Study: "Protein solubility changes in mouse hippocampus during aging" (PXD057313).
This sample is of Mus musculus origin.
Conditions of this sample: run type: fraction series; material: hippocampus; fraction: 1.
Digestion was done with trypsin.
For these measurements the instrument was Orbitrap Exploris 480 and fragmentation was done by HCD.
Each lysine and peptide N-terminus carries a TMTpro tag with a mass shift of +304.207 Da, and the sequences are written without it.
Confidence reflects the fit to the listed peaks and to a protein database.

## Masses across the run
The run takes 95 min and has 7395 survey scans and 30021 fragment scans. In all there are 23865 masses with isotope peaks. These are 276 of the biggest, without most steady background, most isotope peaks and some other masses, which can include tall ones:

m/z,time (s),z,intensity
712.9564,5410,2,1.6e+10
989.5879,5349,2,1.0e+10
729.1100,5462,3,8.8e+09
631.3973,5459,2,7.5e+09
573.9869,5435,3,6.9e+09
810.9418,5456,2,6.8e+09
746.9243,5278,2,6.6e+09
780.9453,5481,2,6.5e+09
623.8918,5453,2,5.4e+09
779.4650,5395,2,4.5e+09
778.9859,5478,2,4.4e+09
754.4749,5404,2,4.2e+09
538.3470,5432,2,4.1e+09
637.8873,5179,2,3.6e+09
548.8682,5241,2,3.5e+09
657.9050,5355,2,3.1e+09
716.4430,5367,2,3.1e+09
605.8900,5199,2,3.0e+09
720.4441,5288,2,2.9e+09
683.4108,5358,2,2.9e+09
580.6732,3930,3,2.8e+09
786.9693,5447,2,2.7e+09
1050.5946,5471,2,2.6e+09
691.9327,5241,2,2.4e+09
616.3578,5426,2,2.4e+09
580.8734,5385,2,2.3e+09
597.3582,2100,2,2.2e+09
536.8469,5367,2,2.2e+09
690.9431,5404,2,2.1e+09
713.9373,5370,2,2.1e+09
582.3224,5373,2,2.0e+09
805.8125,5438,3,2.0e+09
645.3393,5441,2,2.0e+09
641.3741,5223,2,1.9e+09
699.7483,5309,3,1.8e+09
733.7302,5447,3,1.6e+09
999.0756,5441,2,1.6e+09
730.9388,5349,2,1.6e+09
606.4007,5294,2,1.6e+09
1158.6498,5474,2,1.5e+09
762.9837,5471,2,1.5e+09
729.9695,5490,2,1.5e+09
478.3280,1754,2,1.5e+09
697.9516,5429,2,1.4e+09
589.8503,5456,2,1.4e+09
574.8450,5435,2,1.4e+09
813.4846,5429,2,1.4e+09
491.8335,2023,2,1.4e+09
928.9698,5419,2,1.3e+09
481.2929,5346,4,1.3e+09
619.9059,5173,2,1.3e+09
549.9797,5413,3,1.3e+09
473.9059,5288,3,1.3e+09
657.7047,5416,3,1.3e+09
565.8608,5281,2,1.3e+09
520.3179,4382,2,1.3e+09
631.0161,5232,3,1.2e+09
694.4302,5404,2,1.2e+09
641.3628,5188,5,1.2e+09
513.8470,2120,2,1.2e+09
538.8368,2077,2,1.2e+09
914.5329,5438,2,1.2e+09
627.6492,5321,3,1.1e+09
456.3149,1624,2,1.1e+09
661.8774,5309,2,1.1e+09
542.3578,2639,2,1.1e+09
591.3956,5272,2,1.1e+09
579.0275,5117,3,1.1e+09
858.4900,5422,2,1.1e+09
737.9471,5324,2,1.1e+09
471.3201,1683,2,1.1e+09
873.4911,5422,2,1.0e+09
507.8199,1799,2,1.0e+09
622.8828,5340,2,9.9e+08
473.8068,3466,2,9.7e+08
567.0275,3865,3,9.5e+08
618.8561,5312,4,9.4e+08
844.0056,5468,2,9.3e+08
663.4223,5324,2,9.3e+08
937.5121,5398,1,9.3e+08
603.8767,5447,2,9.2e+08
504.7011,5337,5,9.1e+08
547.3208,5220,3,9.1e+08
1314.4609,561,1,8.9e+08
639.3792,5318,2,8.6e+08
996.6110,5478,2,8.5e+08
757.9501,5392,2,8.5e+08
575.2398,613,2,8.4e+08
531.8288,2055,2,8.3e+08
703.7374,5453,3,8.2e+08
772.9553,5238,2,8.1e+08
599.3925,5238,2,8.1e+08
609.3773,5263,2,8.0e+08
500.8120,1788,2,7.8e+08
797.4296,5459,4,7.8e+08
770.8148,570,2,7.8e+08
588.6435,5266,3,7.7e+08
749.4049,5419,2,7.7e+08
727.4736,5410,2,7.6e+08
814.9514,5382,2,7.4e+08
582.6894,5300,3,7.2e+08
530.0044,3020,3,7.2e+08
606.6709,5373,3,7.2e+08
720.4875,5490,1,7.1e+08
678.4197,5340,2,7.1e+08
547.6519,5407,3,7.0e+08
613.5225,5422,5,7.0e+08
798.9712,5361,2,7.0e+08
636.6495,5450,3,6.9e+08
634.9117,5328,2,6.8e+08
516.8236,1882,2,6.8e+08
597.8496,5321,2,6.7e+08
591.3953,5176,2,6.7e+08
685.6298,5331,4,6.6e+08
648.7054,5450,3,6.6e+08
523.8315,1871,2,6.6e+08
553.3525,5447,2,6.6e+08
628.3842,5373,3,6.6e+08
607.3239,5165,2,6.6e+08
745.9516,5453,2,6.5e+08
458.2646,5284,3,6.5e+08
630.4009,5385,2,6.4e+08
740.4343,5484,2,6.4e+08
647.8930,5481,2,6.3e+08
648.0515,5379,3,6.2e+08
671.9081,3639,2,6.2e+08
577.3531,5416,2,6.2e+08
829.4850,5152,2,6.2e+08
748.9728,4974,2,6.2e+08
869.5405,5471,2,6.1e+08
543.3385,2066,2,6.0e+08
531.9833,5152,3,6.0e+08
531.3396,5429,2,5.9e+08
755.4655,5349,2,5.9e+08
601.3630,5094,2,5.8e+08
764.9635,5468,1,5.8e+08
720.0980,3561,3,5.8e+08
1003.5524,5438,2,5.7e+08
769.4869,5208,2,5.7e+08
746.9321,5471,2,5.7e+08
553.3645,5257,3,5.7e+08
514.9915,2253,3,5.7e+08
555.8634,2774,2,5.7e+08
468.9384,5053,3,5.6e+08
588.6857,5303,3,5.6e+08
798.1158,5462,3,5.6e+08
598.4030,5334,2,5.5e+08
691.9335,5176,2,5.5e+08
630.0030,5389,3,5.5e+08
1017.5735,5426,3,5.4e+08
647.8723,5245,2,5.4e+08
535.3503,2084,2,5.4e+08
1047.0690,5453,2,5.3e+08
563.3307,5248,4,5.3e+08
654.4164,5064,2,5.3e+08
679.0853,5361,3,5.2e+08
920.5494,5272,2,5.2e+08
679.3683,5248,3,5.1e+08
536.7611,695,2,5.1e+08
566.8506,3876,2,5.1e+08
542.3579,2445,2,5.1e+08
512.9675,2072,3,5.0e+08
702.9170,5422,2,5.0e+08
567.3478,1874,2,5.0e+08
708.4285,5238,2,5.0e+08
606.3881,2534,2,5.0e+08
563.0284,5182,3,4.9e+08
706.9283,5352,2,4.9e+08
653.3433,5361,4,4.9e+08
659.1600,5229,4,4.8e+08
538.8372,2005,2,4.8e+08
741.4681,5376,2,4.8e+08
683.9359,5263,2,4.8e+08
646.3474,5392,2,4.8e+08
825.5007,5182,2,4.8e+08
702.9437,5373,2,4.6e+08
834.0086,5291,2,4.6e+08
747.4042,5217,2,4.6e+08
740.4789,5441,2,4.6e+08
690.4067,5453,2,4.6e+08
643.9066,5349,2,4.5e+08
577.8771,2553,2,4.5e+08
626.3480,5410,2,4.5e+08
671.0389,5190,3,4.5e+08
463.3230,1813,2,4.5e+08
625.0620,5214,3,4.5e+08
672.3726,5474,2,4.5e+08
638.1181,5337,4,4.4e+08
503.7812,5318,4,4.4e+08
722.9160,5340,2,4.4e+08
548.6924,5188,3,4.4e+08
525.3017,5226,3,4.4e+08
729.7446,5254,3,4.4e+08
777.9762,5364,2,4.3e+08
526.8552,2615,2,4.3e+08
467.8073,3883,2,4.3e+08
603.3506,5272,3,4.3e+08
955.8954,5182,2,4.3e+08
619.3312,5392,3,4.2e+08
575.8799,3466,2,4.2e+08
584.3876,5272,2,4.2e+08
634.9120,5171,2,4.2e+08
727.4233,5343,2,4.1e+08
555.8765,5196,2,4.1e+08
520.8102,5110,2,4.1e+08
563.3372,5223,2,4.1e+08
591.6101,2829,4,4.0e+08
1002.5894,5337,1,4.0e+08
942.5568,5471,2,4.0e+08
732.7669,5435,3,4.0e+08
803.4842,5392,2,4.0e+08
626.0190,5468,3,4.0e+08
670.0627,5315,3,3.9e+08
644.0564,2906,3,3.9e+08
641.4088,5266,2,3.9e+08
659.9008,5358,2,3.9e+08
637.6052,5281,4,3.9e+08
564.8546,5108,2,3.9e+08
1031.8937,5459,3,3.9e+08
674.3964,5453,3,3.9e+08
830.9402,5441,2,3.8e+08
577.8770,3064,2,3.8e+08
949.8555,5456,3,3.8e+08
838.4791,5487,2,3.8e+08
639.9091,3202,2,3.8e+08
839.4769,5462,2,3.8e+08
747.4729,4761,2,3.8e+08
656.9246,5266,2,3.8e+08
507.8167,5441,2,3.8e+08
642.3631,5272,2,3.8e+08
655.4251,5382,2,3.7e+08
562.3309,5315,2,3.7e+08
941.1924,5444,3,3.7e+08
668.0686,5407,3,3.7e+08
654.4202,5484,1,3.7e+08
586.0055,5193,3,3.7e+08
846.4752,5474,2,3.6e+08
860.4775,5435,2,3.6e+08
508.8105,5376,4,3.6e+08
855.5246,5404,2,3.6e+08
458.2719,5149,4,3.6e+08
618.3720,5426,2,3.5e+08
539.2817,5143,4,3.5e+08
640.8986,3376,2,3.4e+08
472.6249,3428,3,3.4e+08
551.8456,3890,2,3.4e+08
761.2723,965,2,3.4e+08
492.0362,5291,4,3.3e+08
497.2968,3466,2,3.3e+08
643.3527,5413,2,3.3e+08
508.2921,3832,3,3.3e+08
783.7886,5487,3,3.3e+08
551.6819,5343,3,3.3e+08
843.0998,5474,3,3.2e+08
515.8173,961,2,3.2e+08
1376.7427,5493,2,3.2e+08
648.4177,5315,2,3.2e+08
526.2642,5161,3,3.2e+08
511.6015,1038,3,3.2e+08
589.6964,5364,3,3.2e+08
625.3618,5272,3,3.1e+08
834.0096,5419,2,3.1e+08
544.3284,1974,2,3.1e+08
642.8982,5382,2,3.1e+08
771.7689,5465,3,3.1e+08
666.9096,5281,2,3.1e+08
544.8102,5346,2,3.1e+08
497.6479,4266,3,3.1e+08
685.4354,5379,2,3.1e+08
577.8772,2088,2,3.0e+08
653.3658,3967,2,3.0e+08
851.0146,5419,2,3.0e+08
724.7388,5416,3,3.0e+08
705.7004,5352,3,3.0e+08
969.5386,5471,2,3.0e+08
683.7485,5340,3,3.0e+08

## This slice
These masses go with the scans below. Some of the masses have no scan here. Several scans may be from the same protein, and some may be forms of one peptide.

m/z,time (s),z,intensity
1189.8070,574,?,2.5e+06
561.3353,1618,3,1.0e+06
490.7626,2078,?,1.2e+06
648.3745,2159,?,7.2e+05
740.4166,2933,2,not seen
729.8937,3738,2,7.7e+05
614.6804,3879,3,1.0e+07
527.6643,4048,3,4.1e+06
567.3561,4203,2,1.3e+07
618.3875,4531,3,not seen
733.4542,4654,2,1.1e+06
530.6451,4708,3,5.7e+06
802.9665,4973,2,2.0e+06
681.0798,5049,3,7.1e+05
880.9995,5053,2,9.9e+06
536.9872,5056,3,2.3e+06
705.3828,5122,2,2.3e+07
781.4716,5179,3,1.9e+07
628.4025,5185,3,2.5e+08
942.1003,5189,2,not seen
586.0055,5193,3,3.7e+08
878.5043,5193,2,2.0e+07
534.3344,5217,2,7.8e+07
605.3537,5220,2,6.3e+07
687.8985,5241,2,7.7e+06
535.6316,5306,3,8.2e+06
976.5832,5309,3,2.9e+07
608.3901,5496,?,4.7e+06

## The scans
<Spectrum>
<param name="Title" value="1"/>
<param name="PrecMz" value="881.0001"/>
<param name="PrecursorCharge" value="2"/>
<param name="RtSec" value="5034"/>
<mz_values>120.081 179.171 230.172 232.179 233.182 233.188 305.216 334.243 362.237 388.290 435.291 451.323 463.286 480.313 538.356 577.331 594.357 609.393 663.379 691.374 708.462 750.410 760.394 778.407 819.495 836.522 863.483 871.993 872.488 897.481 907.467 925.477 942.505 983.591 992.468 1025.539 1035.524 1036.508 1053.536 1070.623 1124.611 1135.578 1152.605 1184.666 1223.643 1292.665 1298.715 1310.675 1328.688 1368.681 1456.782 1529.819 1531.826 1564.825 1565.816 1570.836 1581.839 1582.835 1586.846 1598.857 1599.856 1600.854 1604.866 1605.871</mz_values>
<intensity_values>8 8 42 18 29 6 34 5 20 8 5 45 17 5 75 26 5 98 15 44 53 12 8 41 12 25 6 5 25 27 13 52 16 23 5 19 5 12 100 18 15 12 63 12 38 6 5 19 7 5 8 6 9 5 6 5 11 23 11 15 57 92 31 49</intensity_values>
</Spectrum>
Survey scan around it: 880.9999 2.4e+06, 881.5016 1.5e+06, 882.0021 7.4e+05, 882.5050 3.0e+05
Peptide call: GTNNSFQVASK, 0.99
From: cGMP-dependent 3',5'-cyclic phosphodiesterase (Pde2a, Q922S4)
Peak labels:
imm. F	120.081
intact tag	305.216
a1	334.243
b1	362.237
a2	435.291
y1	451.323
b2	463.286
y2	538.356
b3	577.331
y3	609.393
a4	663.379
b4	691.374
y4	708.462
a5	750.410
b5-H2O	760.394
b5	778.407
y5-NH3	819.495
y5	836.522
parent-H2O++	871.993
parent-NH3++	872.488
a6	897.481
b6-H2O	907.467
b6	925.477
y6	983.591
a7	1025.539
b7-H2O	1035.524
b7-NH3	1036.508
b7	1053.536
y7	1070.623
a8	1124.611
b8-NH3	1135.578
b8	1152.605
y8	1184.666
b9	1223.643
b10-H2O	1292.665
y9	1298.715
b10	1310.675

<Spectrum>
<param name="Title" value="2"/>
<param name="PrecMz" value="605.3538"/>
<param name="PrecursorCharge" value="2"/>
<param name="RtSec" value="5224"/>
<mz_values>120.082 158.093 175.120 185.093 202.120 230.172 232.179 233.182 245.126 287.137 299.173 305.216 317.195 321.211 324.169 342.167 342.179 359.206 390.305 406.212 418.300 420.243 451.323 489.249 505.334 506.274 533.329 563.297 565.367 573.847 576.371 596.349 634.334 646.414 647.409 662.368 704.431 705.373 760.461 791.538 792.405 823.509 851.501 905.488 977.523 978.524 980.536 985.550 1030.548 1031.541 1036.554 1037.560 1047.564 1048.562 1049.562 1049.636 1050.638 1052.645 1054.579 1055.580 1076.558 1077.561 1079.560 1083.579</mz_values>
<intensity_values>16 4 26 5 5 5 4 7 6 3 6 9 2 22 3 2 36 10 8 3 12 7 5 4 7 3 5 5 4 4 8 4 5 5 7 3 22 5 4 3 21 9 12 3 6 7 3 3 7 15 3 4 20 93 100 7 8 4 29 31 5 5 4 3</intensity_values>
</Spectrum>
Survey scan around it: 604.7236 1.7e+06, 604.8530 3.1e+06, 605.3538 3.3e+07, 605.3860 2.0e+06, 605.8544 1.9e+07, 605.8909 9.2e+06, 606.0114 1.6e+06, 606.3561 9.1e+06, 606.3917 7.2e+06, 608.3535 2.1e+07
Peptide call: ISAAGFPSR, 0.99
From: Unconventional myosin-Va (Myo5a, Q99104)
Peak labels:
imm. F	120.082
y1-NH3	158.093
y1	175.120
y2-NH3	245.126
SAAG internal	287.137
intact tag	305.216
y3-NH3	342.179
y3	359.206
a1	390.305
b1	418.300
y4-NH3	489.249
b2	505.334
y4	506.274
y5	563.297
b3	576.371
parent-H2O++	596.349
y6	634.334
b4	647.409
b5	704.431
y7	705.373
y8	792.405
a6	823.509
b6	851.501

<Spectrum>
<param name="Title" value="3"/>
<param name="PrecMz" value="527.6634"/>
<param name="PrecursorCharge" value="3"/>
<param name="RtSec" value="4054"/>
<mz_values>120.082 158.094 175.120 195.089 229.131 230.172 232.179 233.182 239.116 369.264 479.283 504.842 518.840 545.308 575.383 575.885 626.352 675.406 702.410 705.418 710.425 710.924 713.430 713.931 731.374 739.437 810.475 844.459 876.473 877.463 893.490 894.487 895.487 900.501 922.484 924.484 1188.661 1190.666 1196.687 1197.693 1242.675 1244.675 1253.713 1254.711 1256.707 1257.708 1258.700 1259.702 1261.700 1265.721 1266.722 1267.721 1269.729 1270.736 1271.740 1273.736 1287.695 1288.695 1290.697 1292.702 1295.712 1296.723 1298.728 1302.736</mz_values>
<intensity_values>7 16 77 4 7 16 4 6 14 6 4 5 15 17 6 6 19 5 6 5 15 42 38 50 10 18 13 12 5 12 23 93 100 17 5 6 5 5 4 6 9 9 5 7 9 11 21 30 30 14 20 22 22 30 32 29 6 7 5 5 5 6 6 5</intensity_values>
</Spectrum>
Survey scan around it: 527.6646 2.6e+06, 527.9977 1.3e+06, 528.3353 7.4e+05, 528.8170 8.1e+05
Peptide call: KLGELQER, 0.90
From: Golgin subfamily A member 2 (Golga2, Q921M4)
Peak labels:
y1-NH3	158.094
y1	175.120
b1++	369.264
b4++	518.840
y4	545.308
b5++	575.383
b5++ M+1	575.885
y6	731.374
y7	844.459

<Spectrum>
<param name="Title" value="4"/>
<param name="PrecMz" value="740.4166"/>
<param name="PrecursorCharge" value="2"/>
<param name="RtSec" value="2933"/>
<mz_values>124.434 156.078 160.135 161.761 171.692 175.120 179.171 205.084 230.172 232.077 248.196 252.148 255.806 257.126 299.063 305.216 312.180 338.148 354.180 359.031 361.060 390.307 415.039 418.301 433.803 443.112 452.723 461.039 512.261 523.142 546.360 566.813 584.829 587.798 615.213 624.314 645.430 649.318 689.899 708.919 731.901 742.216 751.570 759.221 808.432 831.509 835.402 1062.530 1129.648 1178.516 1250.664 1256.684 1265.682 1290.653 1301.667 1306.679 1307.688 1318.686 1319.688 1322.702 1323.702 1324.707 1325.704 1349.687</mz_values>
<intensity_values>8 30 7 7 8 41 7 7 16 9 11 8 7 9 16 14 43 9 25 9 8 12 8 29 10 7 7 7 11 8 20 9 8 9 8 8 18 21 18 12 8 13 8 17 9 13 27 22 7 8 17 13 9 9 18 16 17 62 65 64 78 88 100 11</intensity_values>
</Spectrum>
Peptide call: IQVWHAEHR, 0.99
From: Ezrin (Ezr, P26040)
Peak labels:
y1	175.120
intact tag	305.216
y2	312.180
HAE internal	338.148
a1	390.307
b1	418.301
y4	512.261
b2	546.360
b7++	584.829
b3	645.430
y5	649.318
parent-NH3++	731.901
b4	831.509
y6	835.402
y8	1062.530

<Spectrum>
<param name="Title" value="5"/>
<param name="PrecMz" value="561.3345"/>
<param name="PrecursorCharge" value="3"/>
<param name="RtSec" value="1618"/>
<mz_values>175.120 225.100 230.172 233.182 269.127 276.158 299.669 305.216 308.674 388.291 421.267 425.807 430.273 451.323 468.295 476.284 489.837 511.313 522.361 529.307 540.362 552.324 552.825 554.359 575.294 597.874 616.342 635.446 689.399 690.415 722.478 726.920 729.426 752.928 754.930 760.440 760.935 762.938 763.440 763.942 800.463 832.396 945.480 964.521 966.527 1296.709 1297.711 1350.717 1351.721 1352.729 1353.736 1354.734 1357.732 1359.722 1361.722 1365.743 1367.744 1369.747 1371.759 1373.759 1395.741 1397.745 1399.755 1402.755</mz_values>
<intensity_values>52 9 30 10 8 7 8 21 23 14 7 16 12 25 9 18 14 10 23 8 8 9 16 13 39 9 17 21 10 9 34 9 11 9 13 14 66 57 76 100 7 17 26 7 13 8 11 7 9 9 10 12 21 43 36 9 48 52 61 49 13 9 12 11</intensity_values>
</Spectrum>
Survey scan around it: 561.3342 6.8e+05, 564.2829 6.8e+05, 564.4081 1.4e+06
Peptide call: KLQESGQQR, 0.90
From: Chitobiosyldiphosphodolichol beta-mannosyltransferase (Alg1, Q921Q3)
Peak labels:
y1	175.120
intact tag	305.216
b2++	425.807
b3++	489.837
b4++	554.359
y5	575.294
b5++	597.874
b7++	690.415
y7	832.396
y8	945.480

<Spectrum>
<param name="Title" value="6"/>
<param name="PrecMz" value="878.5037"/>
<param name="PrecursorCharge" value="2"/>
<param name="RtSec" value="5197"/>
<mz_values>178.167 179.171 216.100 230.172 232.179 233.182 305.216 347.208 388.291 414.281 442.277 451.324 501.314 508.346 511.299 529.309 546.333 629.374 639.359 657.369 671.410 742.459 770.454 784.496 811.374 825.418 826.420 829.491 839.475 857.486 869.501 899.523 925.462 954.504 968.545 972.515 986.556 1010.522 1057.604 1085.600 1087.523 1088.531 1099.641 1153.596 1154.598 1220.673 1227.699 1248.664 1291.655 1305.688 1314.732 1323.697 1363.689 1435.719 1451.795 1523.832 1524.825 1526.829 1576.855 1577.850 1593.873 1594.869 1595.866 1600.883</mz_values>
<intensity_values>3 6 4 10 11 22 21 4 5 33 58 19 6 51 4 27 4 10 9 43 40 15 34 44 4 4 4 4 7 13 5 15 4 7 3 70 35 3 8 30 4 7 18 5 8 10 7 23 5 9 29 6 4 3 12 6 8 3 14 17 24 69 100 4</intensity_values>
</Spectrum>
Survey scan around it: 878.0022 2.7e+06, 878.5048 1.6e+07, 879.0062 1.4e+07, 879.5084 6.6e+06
Peptide call: HSQLSDLYGK, 0.99
From: Glutamate receptor ionotropic, NMDA 2B (Grin2b, Q01097)
Peak labels:
SQ internal	216.100
intact tag	305.216
a1	414.281
b1	442.277
y1	451.324
a2	501.314
y2	508.346
b2-H2O	511.299
b2	529.309
a3	629.374
b3-H2O	639.359
b3	657.369
y3	671.410
a4	742.459
b4	770.454
y4	784.496
a5	829.491
b5-H2O	839.475
b5	857.486
parent-H2O++	869.501
y5	899.523
b6-H2O	954.504
y6-H2O	968.545
b6	972.515
y6	986.556
a7	1057.604
b7	1085.600
y7	1099.641
a8	1220.673
y8	1227.699
b8	1248.664
b9	1305.688
y9	1314.732

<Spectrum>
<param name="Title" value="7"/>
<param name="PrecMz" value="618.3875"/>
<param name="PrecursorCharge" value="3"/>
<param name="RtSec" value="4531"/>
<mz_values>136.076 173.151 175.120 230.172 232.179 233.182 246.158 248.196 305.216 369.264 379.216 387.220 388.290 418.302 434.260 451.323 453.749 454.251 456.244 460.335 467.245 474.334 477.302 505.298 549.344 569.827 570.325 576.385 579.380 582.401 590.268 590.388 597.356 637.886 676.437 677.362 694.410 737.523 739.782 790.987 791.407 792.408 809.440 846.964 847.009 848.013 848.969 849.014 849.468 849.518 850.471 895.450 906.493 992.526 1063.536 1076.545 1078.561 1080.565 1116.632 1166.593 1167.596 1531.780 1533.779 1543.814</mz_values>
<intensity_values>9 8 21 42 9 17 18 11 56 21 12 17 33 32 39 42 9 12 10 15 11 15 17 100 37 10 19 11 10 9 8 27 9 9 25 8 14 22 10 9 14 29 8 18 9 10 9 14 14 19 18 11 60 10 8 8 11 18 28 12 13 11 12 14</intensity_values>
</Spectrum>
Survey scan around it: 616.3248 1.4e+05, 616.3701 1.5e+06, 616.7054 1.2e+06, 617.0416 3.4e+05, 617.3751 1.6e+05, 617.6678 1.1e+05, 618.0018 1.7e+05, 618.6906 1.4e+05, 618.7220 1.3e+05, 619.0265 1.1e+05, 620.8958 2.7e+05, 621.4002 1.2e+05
Peptide call: KPIPDDQK, 0.99
From: Protein piccolo (Pclo, Q9QYX7)
Peak labels:
intact tag	305.216
b1++	369.264
y1	451.323
y5++	453.749
b3++	474.334
y2	579.380
b6++	637.886
y3	694.410
b1	737.523
y4-NH3	792.408
y4	809.440
y5	906.493
y7	1116.632

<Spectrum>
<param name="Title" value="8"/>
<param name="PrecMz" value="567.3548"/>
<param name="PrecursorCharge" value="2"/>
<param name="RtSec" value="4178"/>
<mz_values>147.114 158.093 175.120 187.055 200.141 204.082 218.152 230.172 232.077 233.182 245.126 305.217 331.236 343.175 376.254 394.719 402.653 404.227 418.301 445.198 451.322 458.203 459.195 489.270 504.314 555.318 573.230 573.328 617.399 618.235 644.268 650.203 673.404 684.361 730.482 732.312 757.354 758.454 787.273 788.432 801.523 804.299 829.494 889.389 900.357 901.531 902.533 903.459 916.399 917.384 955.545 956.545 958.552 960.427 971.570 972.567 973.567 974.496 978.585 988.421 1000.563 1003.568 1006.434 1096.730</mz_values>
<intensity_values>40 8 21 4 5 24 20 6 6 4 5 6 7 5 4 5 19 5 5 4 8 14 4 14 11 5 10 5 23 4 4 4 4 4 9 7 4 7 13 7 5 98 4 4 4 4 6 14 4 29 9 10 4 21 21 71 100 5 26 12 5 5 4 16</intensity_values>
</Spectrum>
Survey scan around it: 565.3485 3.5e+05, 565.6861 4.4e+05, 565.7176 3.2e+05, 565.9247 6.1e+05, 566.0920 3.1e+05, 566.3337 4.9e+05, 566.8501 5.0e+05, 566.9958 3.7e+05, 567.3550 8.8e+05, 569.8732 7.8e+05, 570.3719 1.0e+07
Peptide call: AQLLAASR, 0.90
From: Spectrin beta chain (Sptbn4, Q8VIE5)
Peak labels:
y1-NH3	158.093
y1	175.120
y2-NH3	245.126
intact tag	305.217
b1	376.254
y4	404.227
b2	504.314
b3	617.399
b4	730.482
y7	758.454
b5	801.523

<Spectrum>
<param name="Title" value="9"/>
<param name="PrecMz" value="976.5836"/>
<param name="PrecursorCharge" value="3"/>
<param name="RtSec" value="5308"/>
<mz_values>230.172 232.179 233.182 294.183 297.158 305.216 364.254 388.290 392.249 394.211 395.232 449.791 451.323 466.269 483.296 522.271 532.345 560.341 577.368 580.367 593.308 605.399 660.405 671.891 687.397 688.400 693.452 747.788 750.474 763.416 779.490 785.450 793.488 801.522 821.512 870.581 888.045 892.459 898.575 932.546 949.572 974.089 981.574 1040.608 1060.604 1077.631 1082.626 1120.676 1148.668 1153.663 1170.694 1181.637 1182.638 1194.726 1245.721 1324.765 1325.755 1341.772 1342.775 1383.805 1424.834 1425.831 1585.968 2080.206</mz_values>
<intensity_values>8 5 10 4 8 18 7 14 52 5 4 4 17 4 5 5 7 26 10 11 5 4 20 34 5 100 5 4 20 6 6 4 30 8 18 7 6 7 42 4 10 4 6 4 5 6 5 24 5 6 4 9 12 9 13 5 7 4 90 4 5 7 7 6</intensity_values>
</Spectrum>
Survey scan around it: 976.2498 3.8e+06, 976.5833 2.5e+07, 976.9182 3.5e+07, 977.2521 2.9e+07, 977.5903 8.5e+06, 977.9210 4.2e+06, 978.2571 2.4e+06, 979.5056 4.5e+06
Peptide call: SPAQPPVTAKPPAQQAGLEK, 0.99
From: Protein piccolo (Pclo, Q9QYX7)
Peak labels:
PPV internal	294.183
PAQ internal	297.158
intact tag	305.216
a1	364.254
b1	392.249
PAQP internal	394.211
PPVT internal	395.232
y1	451.323
PPVTA internal	466.269
PPAQQ internal	522.271
a3	532.345
b3	560.341
y2	580.367
PPAQQA internal	593.308
TAK internal	605.399
a4	660.405
y10++	671.891
b4	688.400
y3	693.452
y4	750.474
b5	785.450
b10++	793.488
PVTAK internal	801.522
y5	821.512
y11++	888.045
PPVTAK internal	898.575
y6-NH3	932.546
y6	949.572
y13++	974.089
b7	981.574
y7-NH3	1060.604
y7	1077.631
b8	1082.626
y16++	1120.676
y8	1148.668
b9	1153.663
y9	1245.721
y10-H2O	1324.765
y10-NH3	1325.755
y10	1342.775
b10	1585.968

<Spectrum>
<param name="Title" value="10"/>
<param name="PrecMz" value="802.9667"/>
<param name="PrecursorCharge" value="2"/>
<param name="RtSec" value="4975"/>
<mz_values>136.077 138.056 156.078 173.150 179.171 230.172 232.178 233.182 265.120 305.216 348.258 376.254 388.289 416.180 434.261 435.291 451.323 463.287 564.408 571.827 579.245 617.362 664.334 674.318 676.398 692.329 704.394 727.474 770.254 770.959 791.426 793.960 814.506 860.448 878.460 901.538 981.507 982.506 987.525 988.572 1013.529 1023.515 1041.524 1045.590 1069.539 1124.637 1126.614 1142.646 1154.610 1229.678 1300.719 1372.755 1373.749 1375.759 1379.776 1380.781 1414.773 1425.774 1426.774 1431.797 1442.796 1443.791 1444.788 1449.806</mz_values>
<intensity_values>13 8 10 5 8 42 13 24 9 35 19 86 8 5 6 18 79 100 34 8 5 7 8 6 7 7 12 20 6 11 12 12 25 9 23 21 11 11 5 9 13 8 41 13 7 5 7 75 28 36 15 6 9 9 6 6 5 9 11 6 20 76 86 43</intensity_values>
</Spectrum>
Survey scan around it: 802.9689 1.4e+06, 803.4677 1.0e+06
Peptide call: ASPGSSSYLK, 0.99
From: Bridge-like lipid transfer protein family member 1 (Bltp1, A2AAE1)
Peak labels:
imm. Y	136.077
intact tag	305.216
a1	348.258
b1	376.254
PGSSS internal	416.180
a2	435.291
y1	451.323
b2	463.287
y2	564.408
y8++	571.827
PGSSSY internal	579.245
b4	617.362
a5	676.398
b5	704.394
y3	727.474
b6	791.426
parent-H2O++	793.960
y4	814.506
b7-H2O	860.448
b7	878.460
y5	901.538
y6	988.572
a8	1013.529
b8-H2O	1023.515
b8	1041.524
y7	1045.590
y8-H2O	1124.637
a9	1126.614
y8	1142.646
b9	1154.610
y9	1229.678

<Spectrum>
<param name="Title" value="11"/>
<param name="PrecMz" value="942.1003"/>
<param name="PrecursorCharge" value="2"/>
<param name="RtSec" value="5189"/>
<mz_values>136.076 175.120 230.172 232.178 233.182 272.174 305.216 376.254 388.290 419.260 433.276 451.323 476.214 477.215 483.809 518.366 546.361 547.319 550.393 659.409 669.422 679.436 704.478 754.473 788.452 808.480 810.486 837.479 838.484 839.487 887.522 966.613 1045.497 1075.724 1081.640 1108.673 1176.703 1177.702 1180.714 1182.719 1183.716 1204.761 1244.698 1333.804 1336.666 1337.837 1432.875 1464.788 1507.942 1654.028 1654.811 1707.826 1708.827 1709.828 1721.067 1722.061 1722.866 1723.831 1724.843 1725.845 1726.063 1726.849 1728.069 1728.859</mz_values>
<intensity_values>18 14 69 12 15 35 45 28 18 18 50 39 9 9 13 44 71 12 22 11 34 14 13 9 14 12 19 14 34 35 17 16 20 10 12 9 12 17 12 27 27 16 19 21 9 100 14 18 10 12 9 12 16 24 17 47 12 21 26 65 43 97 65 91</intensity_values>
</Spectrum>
Peptide call: AGIPKEEVK, 0.99
From: Acetyl-CoA acetyltransferase, mitochondrial (Acat1, Q8QZT1)
Peak labels:
intact tag	305.216
b1	376.254
b2	433.276
y1	451.323
a3	518.366
b3	546.361
y2	550.393
PKE internal	659.409
y6++	669.422
y3	679.436
y8++	754.473
PKEE internal	788.452
y4	808.480
PKEEV internal	887.522
b5	1075.724
b6	1204.761
b7	1333.804
y6	1337.837
b8	1432.875
y8	1507.942

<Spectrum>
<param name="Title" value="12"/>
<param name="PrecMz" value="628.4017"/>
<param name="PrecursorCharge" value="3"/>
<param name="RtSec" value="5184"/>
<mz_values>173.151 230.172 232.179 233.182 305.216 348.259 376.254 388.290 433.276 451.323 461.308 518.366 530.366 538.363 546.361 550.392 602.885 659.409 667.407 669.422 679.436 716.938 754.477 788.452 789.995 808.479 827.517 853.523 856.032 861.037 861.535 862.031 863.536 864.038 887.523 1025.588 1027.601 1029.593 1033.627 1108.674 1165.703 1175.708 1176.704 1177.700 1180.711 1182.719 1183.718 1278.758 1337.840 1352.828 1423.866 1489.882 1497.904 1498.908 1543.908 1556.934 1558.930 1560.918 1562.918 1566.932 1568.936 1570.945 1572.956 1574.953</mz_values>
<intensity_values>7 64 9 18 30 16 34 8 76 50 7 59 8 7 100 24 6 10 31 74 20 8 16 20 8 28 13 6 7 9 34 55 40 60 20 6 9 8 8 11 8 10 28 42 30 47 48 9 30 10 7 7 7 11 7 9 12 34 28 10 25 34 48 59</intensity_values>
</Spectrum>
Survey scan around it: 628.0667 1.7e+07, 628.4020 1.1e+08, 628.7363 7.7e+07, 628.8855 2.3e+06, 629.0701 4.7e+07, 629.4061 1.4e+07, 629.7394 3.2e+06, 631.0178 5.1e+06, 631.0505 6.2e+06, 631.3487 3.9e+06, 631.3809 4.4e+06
Same neutral mass as scan 11, in a different charge state and at about the same time. The peaks in common include that scan's b3, y1, y2, y3, y4, y6, y6++ and y8++.
Peptide call: AGIPKEEVK, 0.99
From: Acetyl-CoA acetyltransferase, mitochondrial (Acat1, Q8QZT1)
Peak labels:
intact tag	305.216
a1	348.259
b1	376.254
b2	433.276
y1	451.323
a3	518.366
b5++	538.363
b3	546.361
y2	550.392
b6++	602.885
PKE internal	659.409
b7++	667.407
y6++	669.422
y3	679.436
b8++	716.938
y8++	754.477
PKEE internal	788.452
y4	808.479
PKEEV internal	887.523
y6	1337.840

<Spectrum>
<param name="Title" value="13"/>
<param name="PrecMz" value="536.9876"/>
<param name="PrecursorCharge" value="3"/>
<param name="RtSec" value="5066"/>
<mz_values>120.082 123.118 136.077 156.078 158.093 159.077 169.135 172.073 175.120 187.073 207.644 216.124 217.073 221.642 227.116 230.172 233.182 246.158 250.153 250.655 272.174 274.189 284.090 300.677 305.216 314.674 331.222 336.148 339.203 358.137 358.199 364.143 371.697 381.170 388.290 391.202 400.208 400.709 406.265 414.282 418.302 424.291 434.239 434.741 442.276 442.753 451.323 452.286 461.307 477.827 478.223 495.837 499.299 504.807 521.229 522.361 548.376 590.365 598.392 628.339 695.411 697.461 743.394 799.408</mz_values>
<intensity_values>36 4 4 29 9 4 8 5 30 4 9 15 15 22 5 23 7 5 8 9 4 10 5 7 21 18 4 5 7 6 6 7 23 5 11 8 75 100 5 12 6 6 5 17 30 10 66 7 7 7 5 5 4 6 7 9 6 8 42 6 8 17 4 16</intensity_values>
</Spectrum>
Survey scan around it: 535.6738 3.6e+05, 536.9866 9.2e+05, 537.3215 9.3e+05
Peptide call: HGENGLVFK, 0.99
From: Chitobiosyldiphosphodolichol beta-mannosyltransferase (Alg1, Q921Q3)
Peak labels:
imm. F	120.082
GE-CO internal	159.077
NG internal	172.073
GE internal	187.073
b1++	221.642
b2++	250.153
intact tag	305.216
b3++	314.674
GENG internal	358.137
b4++	371.697
b5-H2O++	391.202
b5++	400.208
a1	414.282
b1	442.276
y1	451.323
b2	499.299
y2	598.392
b3	628.339
y3	697.461
b5	799.408

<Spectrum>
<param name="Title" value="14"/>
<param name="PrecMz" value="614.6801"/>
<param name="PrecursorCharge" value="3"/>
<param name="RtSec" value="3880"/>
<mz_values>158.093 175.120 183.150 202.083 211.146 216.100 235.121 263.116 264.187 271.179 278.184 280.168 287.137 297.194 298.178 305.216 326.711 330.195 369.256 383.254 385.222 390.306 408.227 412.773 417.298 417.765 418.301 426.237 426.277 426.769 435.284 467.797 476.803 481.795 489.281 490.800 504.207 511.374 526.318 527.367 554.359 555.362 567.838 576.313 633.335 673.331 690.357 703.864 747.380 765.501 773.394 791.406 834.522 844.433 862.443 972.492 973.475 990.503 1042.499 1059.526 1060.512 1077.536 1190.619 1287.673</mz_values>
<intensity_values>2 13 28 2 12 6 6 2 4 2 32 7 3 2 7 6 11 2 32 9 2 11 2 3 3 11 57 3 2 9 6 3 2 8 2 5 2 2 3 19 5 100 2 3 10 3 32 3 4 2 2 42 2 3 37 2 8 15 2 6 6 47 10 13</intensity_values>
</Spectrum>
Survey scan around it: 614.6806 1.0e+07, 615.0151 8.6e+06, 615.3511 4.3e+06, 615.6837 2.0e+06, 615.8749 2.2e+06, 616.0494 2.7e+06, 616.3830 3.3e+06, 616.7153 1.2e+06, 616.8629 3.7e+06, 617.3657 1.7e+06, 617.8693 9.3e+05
Peptide call: IHPLSQATGGSSNIR, 0.99
From: Cyclin-dependent kinase-like 5 (Cdkl5, Q3UTQ8)
Peak labels:
y1-NH3	158.093
y1	175.120
PL-CO internal	183.150
SN internal	202.083
PL internal	211.146
SQ internal	216.100
HP internal	235.121
y2-NH3	271.179
b2++	278.184
PLS-H2O internal	280.168
SQA internal	287.137
PLS internal	298.178
intact tag	305.216
b3++	326.711
b4++	383.254
y3-NH3	385.222
a1	390.306
b5-H2O++	417.765
b1	418.301
PLSQ internal	426.237
b5++	426.769
b6-H2O++	481.795
y4	489.281
b6++	490.800
b7++	526.318
a2	527.367
b2	555.362
b8-H2O++	567.838
y5	576.313
y6	633.335
y7-NH3	673.331
y7	690.357
y14-H2O++	703.864
b4	765.501
y8-H2O	773.394
y8	791.406
b5-H2O	834.522
y9-H2O	844.433
y9	862.443
y10-H2O	972.492
y10-NH3	973.475
y10	990.503
y11-H2O	1059.526
y11-NH3	1060.512
y11	1077.536
y12	1190.619
y13	1287.673

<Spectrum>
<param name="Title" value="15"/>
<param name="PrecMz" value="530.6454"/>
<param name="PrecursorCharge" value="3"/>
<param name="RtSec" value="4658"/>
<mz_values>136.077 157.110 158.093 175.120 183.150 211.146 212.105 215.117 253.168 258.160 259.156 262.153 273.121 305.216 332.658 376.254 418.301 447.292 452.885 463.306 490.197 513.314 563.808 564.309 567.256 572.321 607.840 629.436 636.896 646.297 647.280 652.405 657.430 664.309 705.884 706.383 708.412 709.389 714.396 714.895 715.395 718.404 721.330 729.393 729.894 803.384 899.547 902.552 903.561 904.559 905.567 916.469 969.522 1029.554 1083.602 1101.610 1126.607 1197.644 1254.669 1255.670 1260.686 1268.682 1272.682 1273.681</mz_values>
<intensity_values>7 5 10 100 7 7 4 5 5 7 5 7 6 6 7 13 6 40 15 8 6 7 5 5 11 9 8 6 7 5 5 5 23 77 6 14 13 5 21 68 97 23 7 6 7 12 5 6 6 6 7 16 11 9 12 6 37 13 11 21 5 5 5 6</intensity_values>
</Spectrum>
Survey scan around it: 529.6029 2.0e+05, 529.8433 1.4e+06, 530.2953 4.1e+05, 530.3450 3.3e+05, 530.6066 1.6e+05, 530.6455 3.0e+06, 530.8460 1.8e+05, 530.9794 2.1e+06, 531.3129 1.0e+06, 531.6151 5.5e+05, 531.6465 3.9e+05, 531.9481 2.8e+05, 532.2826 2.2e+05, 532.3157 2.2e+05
Peptide call: AAPLLRPGGYDR, 0.99
From: Spectrin beta chain (Sptbn4, Q8VIE5)
Peak labels:
imm. Y	136.077
y1-H2O	157.110
y1-NH3	158.093
y1	175.120
PL-CO internal	183.150
PL internal	211.146
PGG internal	212.105
y2-NH3	273.121
intact tag	305.216
y6++	332.658
b1	376.254
b2	447.292
PGGYD internal	490.197
y10-NH3++	563.808
y10-NH3++ M+1	564.309
y5	567.256
y10++	572.321
y11++	607.840
a4	629.436
y6-H2O	646.297
y6-NH3	647.280
b4	657.430
y6	664.309
b11++	708.412
y7-NH3	803.384
y8-NH3	916.469
y9-NH3	1029.554
y10-NH3	1126.607
y11-NH3	1197.644

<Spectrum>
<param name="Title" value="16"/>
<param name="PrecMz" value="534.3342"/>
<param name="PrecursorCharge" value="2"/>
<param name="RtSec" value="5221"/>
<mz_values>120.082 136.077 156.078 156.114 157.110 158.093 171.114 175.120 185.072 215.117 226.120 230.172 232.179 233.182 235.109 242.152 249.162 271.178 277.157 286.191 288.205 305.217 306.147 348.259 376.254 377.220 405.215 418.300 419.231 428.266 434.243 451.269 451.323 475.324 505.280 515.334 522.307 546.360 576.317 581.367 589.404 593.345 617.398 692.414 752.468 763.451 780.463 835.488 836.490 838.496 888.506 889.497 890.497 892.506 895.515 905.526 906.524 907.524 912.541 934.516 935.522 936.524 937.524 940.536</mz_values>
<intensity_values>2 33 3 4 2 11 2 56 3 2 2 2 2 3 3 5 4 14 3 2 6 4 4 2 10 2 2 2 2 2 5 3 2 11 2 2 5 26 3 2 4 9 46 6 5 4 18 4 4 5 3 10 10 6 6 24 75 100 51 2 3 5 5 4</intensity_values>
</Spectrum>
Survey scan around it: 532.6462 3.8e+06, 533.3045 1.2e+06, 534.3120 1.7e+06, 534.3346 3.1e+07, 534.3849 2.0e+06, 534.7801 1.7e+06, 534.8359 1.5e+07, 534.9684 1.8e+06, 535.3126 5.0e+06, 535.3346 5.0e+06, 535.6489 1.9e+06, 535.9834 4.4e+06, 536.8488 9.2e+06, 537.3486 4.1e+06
Peptide call: AVAAYLR, 0.99
From: UDP-N-acetylglucosamine--peptide N-acetylglucosaminyltransferase 110 kDa subunit (Ogt, Q8CGY8)
Peak labels:
imm. Y	136.077
y1-H2O	157.110
y1-NH3	158.093
y1	175.120
VAA internal	242.152
y2-NH3	271.178
y2	288.205
intact tag	305.217
AAY internal	306.147
a1	348.259
b1	376.254
VAAY internal	405.215
AAYL internal	419.231
y3-NH3	434.243
y3	451.269
b2	475.324
y4-NH3	505.280
y4	522.307
b3	546.360
y5-NH3	576.317
a4	589.404
y5	593.345
b4	617.398
y6	692.414
a5	752.468
b5	780.463

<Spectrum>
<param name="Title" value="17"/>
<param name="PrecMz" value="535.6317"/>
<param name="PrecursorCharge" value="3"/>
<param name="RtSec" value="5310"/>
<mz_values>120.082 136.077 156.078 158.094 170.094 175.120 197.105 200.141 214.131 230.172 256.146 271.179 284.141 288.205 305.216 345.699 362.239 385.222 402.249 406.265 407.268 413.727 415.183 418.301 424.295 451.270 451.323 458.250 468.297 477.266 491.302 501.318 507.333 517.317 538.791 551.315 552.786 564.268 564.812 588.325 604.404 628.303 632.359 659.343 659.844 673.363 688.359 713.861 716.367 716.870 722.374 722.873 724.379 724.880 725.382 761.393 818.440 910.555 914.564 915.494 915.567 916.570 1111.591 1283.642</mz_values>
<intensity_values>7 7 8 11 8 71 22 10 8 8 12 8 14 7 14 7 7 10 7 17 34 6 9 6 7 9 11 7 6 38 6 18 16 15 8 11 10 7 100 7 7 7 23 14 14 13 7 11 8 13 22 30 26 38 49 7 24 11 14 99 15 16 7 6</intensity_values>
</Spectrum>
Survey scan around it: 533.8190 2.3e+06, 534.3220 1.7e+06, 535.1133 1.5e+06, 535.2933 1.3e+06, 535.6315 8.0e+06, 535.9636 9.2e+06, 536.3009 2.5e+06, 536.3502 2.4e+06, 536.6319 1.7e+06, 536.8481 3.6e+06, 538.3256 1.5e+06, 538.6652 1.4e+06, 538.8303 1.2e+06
Peptide call: GDGRPWMVNIR, 0.99
From: Complex I intermediate-associated protein 30, mitochondrial (Ndufaf1, Q9CWX2)
Peak labels:
y1-NH3	158.094
y1	175.120
GR internal	214.131
PW-CO internal	256.146
y2-NH3	271.179
PW internal	284.141
y2	288.205
intact tag	305.216
b4++	345.699
b1	362.239
y3-NH3	385.222
y3	402.249
PWM internal	415.183
y7++	458.250
b2	477.266
y4	501.318
b7++	552.786
y9++	564.812
y5	632.359
b9++	659.343
b9++ M+1	659.844
b4-NH3	673.363
y6	818.440
y7	915.494
y9-NH3	1111.591

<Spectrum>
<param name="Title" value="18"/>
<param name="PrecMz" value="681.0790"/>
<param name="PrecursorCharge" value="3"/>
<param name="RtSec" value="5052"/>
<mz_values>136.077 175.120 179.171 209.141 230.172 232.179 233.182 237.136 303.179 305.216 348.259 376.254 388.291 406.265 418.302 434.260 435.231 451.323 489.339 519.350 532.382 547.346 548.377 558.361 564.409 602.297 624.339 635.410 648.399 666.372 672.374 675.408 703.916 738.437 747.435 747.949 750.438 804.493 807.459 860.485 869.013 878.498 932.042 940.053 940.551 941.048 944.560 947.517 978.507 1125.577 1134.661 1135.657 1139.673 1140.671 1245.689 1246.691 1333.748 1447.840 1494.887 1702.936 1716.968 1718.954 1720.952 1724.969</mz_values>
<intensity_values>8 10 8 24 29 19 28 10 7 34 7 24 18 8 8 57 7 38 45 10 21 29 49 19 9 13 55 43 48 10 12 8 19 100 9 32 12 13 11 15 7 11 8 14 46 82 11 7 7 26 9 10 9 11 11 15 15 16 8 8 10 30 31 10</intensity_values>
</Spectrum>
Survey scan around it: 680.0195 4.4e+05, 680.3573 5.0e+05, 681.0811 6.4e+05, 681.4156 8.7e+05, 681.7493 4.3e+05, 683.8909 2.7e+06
Peptide call: ELPSKQDSPK, 0.99
From: Protein piccolo (Pclo, Q9QYX7)
Peak labels:
intact tag	305.216
a1	406.265
b1	434.260
y1	451.323
a2	519.350
b2	547.346
y2	548.377
y3	635.410
parent-NH3+++	675.408
b7++	703.916
b8++	747.435
y8++	747.949
y4	750.438
y9++	804.493
y5-H2O	860.485
y5	878.498
PSKQDS internal	947.517
y8	1494.887

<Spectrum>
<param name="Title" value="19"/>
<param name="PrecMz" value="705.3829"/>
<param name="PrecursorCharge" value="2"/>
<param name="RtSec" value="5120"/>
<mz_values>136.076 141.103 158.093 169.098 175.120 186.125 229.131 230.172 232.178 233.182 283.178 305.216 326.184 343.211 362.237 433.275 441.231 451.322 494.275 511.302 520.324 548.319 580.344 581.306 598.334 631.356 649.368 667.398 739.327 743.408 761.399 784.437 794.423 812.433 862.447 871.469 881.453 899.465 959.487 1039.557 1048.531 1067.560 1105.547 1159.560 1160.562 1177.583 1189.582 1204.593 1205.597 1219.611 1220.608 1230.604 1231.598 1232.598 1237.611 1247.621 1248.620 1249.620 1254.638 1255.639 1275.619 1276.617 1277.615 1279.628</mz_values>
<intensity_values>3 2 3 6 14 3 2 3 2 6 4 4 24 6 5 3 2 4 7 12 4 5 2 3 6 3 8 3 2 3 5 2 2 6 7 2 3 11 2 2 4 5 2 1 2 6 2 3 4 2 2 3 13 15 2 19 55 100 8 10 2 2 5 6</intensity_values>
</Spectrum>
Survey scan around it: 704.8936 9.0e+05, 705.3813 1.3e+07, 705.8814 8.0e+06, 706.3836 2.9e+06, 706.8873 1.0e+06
Peptide call: GWTYSPAPAR, 0.99
From: Immunoglobulin-like domain-containing receptor 2 (Ildr2, B5TVM2)
Peak labels:
imm. Y	136.076
y1-NH3	158.093
y1	175.120
y2-NH3	229.131
intact tag	305.216
y3-NH3	326.184
y3	343.211
b1	362.237
y5-NH3	494.275
y5	511.302
a2	520.324
b2	548.319
y6-NH3	581.306
y6	598.334
b3-H2O	631.356
b3	649.368
y7	761.399
a4	784.437
b4-H2O	794.423
b4	812.433
y8	862.447
a5	871.469
b5-H2O	881.453
b5	899.465
a7	1039.557
y9	1048.531
b7	1067.560
Looks chimeric with: GAFYSEK (2+), giving b2 433.275, y1 451.322, b3 580.344, y3 667.398, b4 743.408, b6 959.487

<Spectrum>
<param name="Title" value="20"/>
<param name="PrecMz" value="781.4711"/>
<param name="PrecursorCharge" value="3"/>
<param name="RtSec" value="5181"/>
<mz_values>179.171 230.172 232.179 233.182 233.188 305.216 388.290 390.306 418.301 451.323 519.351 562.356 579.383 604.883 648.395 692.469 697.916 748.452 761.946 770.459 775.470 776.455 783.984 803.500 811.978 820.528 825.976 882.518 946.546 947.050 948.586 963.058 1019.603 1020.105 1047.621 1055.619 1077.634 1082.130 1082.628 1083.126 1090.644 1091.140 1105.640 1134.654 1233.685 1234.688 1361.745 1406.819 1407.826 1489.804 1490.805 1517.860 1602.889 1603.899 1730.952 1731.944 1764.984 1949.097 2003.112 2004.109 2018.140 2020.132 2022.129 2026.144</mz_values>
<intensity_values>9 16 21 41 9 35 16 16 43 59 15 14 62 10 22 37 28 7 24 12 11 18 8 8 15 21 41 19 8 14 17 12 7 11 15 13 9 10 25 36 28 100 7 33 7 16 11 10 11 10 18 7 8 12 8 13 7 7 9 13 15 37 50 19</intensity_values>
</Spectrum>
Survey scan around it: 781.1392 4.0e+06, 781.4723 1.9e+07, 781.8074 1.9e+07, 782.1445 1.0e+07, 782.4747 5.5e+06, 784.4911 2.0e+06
Peptide call: LTEQKGEQQIQK, 0.99
From: FACT complex subunit SPT16 (Supt16h, Q920B9)
Peak labels:
intact tag	305.216
a1	390.306
b1	418.301
y1	451.323
b2	519.351
y2-NH3	562.356
y2	579.383
b5++	604.883
b3	648.395
y3	692.469
b7++	697.916
b8++	761.946
parent-H2O+++	775.470
b4	776.455
y8++	783.984
y4-NH3	803.500
y4	820.528
b9++	825.976
b10++	882.518
b11++	946.546
b11++ M+1	947.050
y5	948.586
y11++	963.058
y6	1077.634
y7	1134.654

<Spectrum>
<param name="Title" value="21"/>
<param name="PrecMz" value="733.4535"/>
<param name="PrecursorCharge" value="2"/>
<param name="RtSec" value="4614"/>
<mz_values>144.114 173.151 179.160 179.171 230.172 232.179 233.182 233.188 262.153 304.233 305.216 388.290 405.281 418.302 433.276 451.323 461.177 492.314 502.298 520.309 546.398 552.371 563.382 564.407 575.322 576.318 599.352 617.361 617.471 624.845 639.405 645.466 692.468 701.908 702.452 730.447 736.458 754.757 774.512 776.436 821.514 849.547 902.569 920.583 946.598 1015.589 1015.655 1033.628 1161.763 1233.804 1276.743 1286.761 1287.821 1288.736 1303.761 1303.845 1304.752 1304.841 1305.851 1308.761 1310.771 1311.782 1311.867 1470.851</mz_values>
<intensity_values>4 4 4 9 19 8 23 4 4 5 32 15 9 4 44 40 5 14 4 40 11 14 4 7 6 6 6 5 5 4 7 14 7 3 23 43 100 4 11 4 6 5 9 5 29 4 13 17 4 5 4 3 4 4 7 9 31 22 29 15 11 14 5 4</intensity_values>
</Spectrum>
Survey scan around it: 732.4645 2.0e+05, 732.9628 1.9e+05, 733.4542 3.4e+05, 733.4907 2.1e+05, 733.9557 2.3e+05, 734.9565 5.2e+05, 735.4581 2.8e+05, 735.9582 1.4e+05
Peptide call: QSPLPSTK, 0.99
From: Neurexophilin-3 (Nxph3, Q91VX5)
Peak labels:
intact tag	305.216
a1	405.281
b1	433.276
y1	451.323
a2	492.314
b2-H2O	502.298
b2	520.309
y2	552.371
b3-H2O	599.352
b3	617.361
y3	639.405
a4	702.452
b4	730.447
y4	736.458
y5	849.547
y6	946.598
b7	1015.589
y7	1033.628

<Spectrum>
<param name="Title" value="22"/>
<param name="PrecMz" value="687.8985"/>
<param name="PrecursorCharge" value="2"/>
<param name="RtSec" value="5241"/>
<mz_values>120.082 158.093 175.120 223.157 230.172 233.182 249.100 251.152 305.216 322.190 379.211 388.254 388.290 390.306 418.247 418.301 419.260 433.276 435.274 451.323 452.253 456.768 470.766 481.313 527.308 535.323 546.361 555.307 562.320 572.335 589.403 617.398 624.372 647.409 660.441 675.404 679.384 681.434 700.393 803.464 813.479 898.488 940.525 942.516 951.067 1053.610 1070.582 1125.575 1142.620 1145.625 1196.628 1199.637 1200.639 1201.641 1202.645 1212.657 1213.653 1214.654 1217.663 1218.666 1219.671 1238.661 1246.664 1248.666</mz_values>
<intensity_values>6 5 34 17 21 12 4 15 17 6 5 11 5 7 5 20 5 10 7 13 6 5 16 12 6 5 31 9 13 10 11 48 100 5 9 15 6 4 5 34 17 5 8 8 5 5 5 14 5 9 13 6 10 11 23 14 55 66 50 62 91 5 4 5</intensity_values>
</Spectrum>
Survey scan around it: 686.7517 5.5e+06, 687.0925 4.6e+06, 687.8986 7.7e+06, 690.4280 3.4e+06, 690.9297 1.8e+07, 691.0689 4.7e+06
Peptide call: QEIQHLFR, 0.99
From: Dolichyl-diphosphooligosaccharide--protein glycosyltransferase subunit 2 (Rpn2, Q9DBG6)
Peak labels:
imm. F	120.082
y1-NH3	158.093
y1	175.120
intact tag	305.216
y2	322.190
IQH internal	379.211
y3-NH3	418.247
b1	433.276
y3	435.274
b5++	470.766
b6++	527.308
y4-NH3	555.307
b2	562.320
y4	572.335
a3	647.409
b3	675.404
parent-NH3++	679.384
y5	700.393
b4	803.464
y6	813.479
b5	940.525
y7	942.516
b6	1053.610

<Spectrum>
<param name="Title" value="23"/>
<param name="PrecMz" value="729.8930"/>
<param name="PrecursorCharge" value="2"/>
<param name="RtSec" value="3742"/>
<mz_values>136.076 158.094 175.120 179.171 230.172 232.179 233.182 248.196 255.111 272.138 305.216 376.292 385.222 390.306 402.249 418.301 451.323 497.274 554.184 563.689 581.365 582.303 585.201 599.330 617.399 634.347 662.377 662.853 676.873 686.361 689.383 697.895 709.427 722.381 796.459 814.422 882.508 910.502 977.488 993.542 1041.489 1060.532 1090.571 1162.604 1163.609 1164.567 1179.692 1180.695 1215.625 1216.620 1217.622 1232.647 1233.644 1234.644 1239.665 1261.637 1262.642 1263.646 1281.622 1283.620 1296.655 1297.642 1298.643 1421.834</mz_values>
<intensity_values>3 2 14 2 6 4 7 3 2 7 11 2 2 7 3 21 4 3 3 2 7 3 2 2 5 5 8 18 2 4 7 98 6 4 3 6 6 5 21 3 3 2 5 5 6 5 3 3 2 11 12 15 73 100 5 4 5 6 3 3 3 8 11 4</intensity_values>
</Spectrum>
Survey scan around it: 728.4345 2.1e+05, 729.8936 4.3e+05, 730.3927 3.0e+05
Peptide call: IYQSNM(ox)LNR, 0.90
From: Glutamate receptor ionotropic, NMDA 2B (Grin2b, Q01097)
Peak labels:
imm. Y	136.076
y1-NH3	158.094
y1	175.120
y2-NH3	272.138
intact tag	305.216
y3-NH3	385.222
a1	390.306
y3	402.249
b1	418.301
b2	581.365
y5-CH4SO	599.330
y6-CH4SO	686.361
parent-CH4SO++	697.895
b3	709.427
b4	796.459
y7-CH4SO	814.422
a5	882.508
b5	910.502
y8-CH4SO	977.488
b6-CH4SO	993.542
y8	1041.489

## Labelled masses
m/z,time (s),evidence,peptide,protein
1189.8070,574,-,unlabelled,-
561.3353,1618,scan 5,KLQESGQQR,Alg1
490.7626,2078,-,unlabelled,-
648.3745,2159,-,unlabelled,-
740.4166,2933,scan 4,IQVWHAEHR,Ezr
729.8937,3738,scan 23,IYQSNM(ox)LNR,Grin2b
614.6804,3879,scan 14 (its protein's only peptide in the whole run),IHPLSQATGGSSNIR,Cdkl5 (rests on one peptide)
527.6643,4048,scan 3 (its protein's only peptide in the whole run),KLGELQER,Golga2 (rests on one peptide)
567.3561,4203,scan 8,AQLLAASR,Sptbn4
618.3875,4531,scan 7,KPIPDDQK,Pclo
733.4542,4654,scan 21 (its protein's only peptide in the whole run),QSPLPSTK,Nxph3 (rests on one peptide)
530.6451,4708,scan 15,AAPLLRPGGYDR,Sptbn4
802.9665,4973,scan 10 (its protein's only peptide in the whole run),ASPGSSSYLK,Bltp1 (rests on one peptide)
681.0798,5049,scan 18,ELPSKQDSPK,Pclo
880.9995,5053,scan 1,GTNNSFQVASK,Pde2a
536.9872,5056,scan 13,HGENGLVFK,Alg1
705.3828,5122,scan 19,GWTYSPAPAR,Ildr2
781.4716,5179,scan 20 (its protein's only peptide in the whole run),LTEQKGEQQIQK,Supt16h (rests on one peptide)
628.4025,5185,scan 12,AGIPKEEVK,Acat1
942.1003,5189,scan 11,AGIPKEEVK,Acat1
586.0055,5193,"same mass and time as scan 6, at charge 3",HSQLSDLYGK,Grin2b
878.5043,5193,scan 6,HSQLSDLYGK,Grin2b
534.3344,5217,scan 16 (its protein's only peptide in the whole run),AVAAYLR,Ogt (rests on one peptide)
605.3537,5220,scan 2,ISAAGFPSR,Myo5a
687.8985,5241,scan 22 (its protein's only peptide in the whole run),QEIQHLFR,Rpn2 (rests on one peptide)
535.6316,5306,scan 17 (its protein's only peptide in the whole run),GDGRPWMVNIR,Ndufaf1 (rests on one peptide)
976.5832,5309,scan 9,SPAQPPVTAKPPAQQAGLEK,Pclo
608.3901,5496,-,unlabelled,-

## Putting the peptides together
- Scans 5 and 13: 2 peptides of Chitobiosyldiphosphodolichol beta-mannosyltransferase (Alg1, Q921Q3). These scans cover residues 403-411 and 440-448 of its 482 residues.
- Scans 6 and 23: 2 peptides of Glutamate receptor ionotropic, NMDA 2B (Grin2b, Q01097). These scans cover residues 329-337 and 1032-1041 of its 1482 residues.
- Scans 7, 9 and 18: 3 peptides of Protein piccolo (Pclo, Q9QYX7). These scans cover residues 299-318, 629-638 and 1176-1183 of its 5068 residues.
- Scans 8 and 15: 2 peptides of Spectrin beta chain (Sptbn4, Q8VIE5). These scans cover residues 1823-1830 and 2140-2151 of its 2561 residues.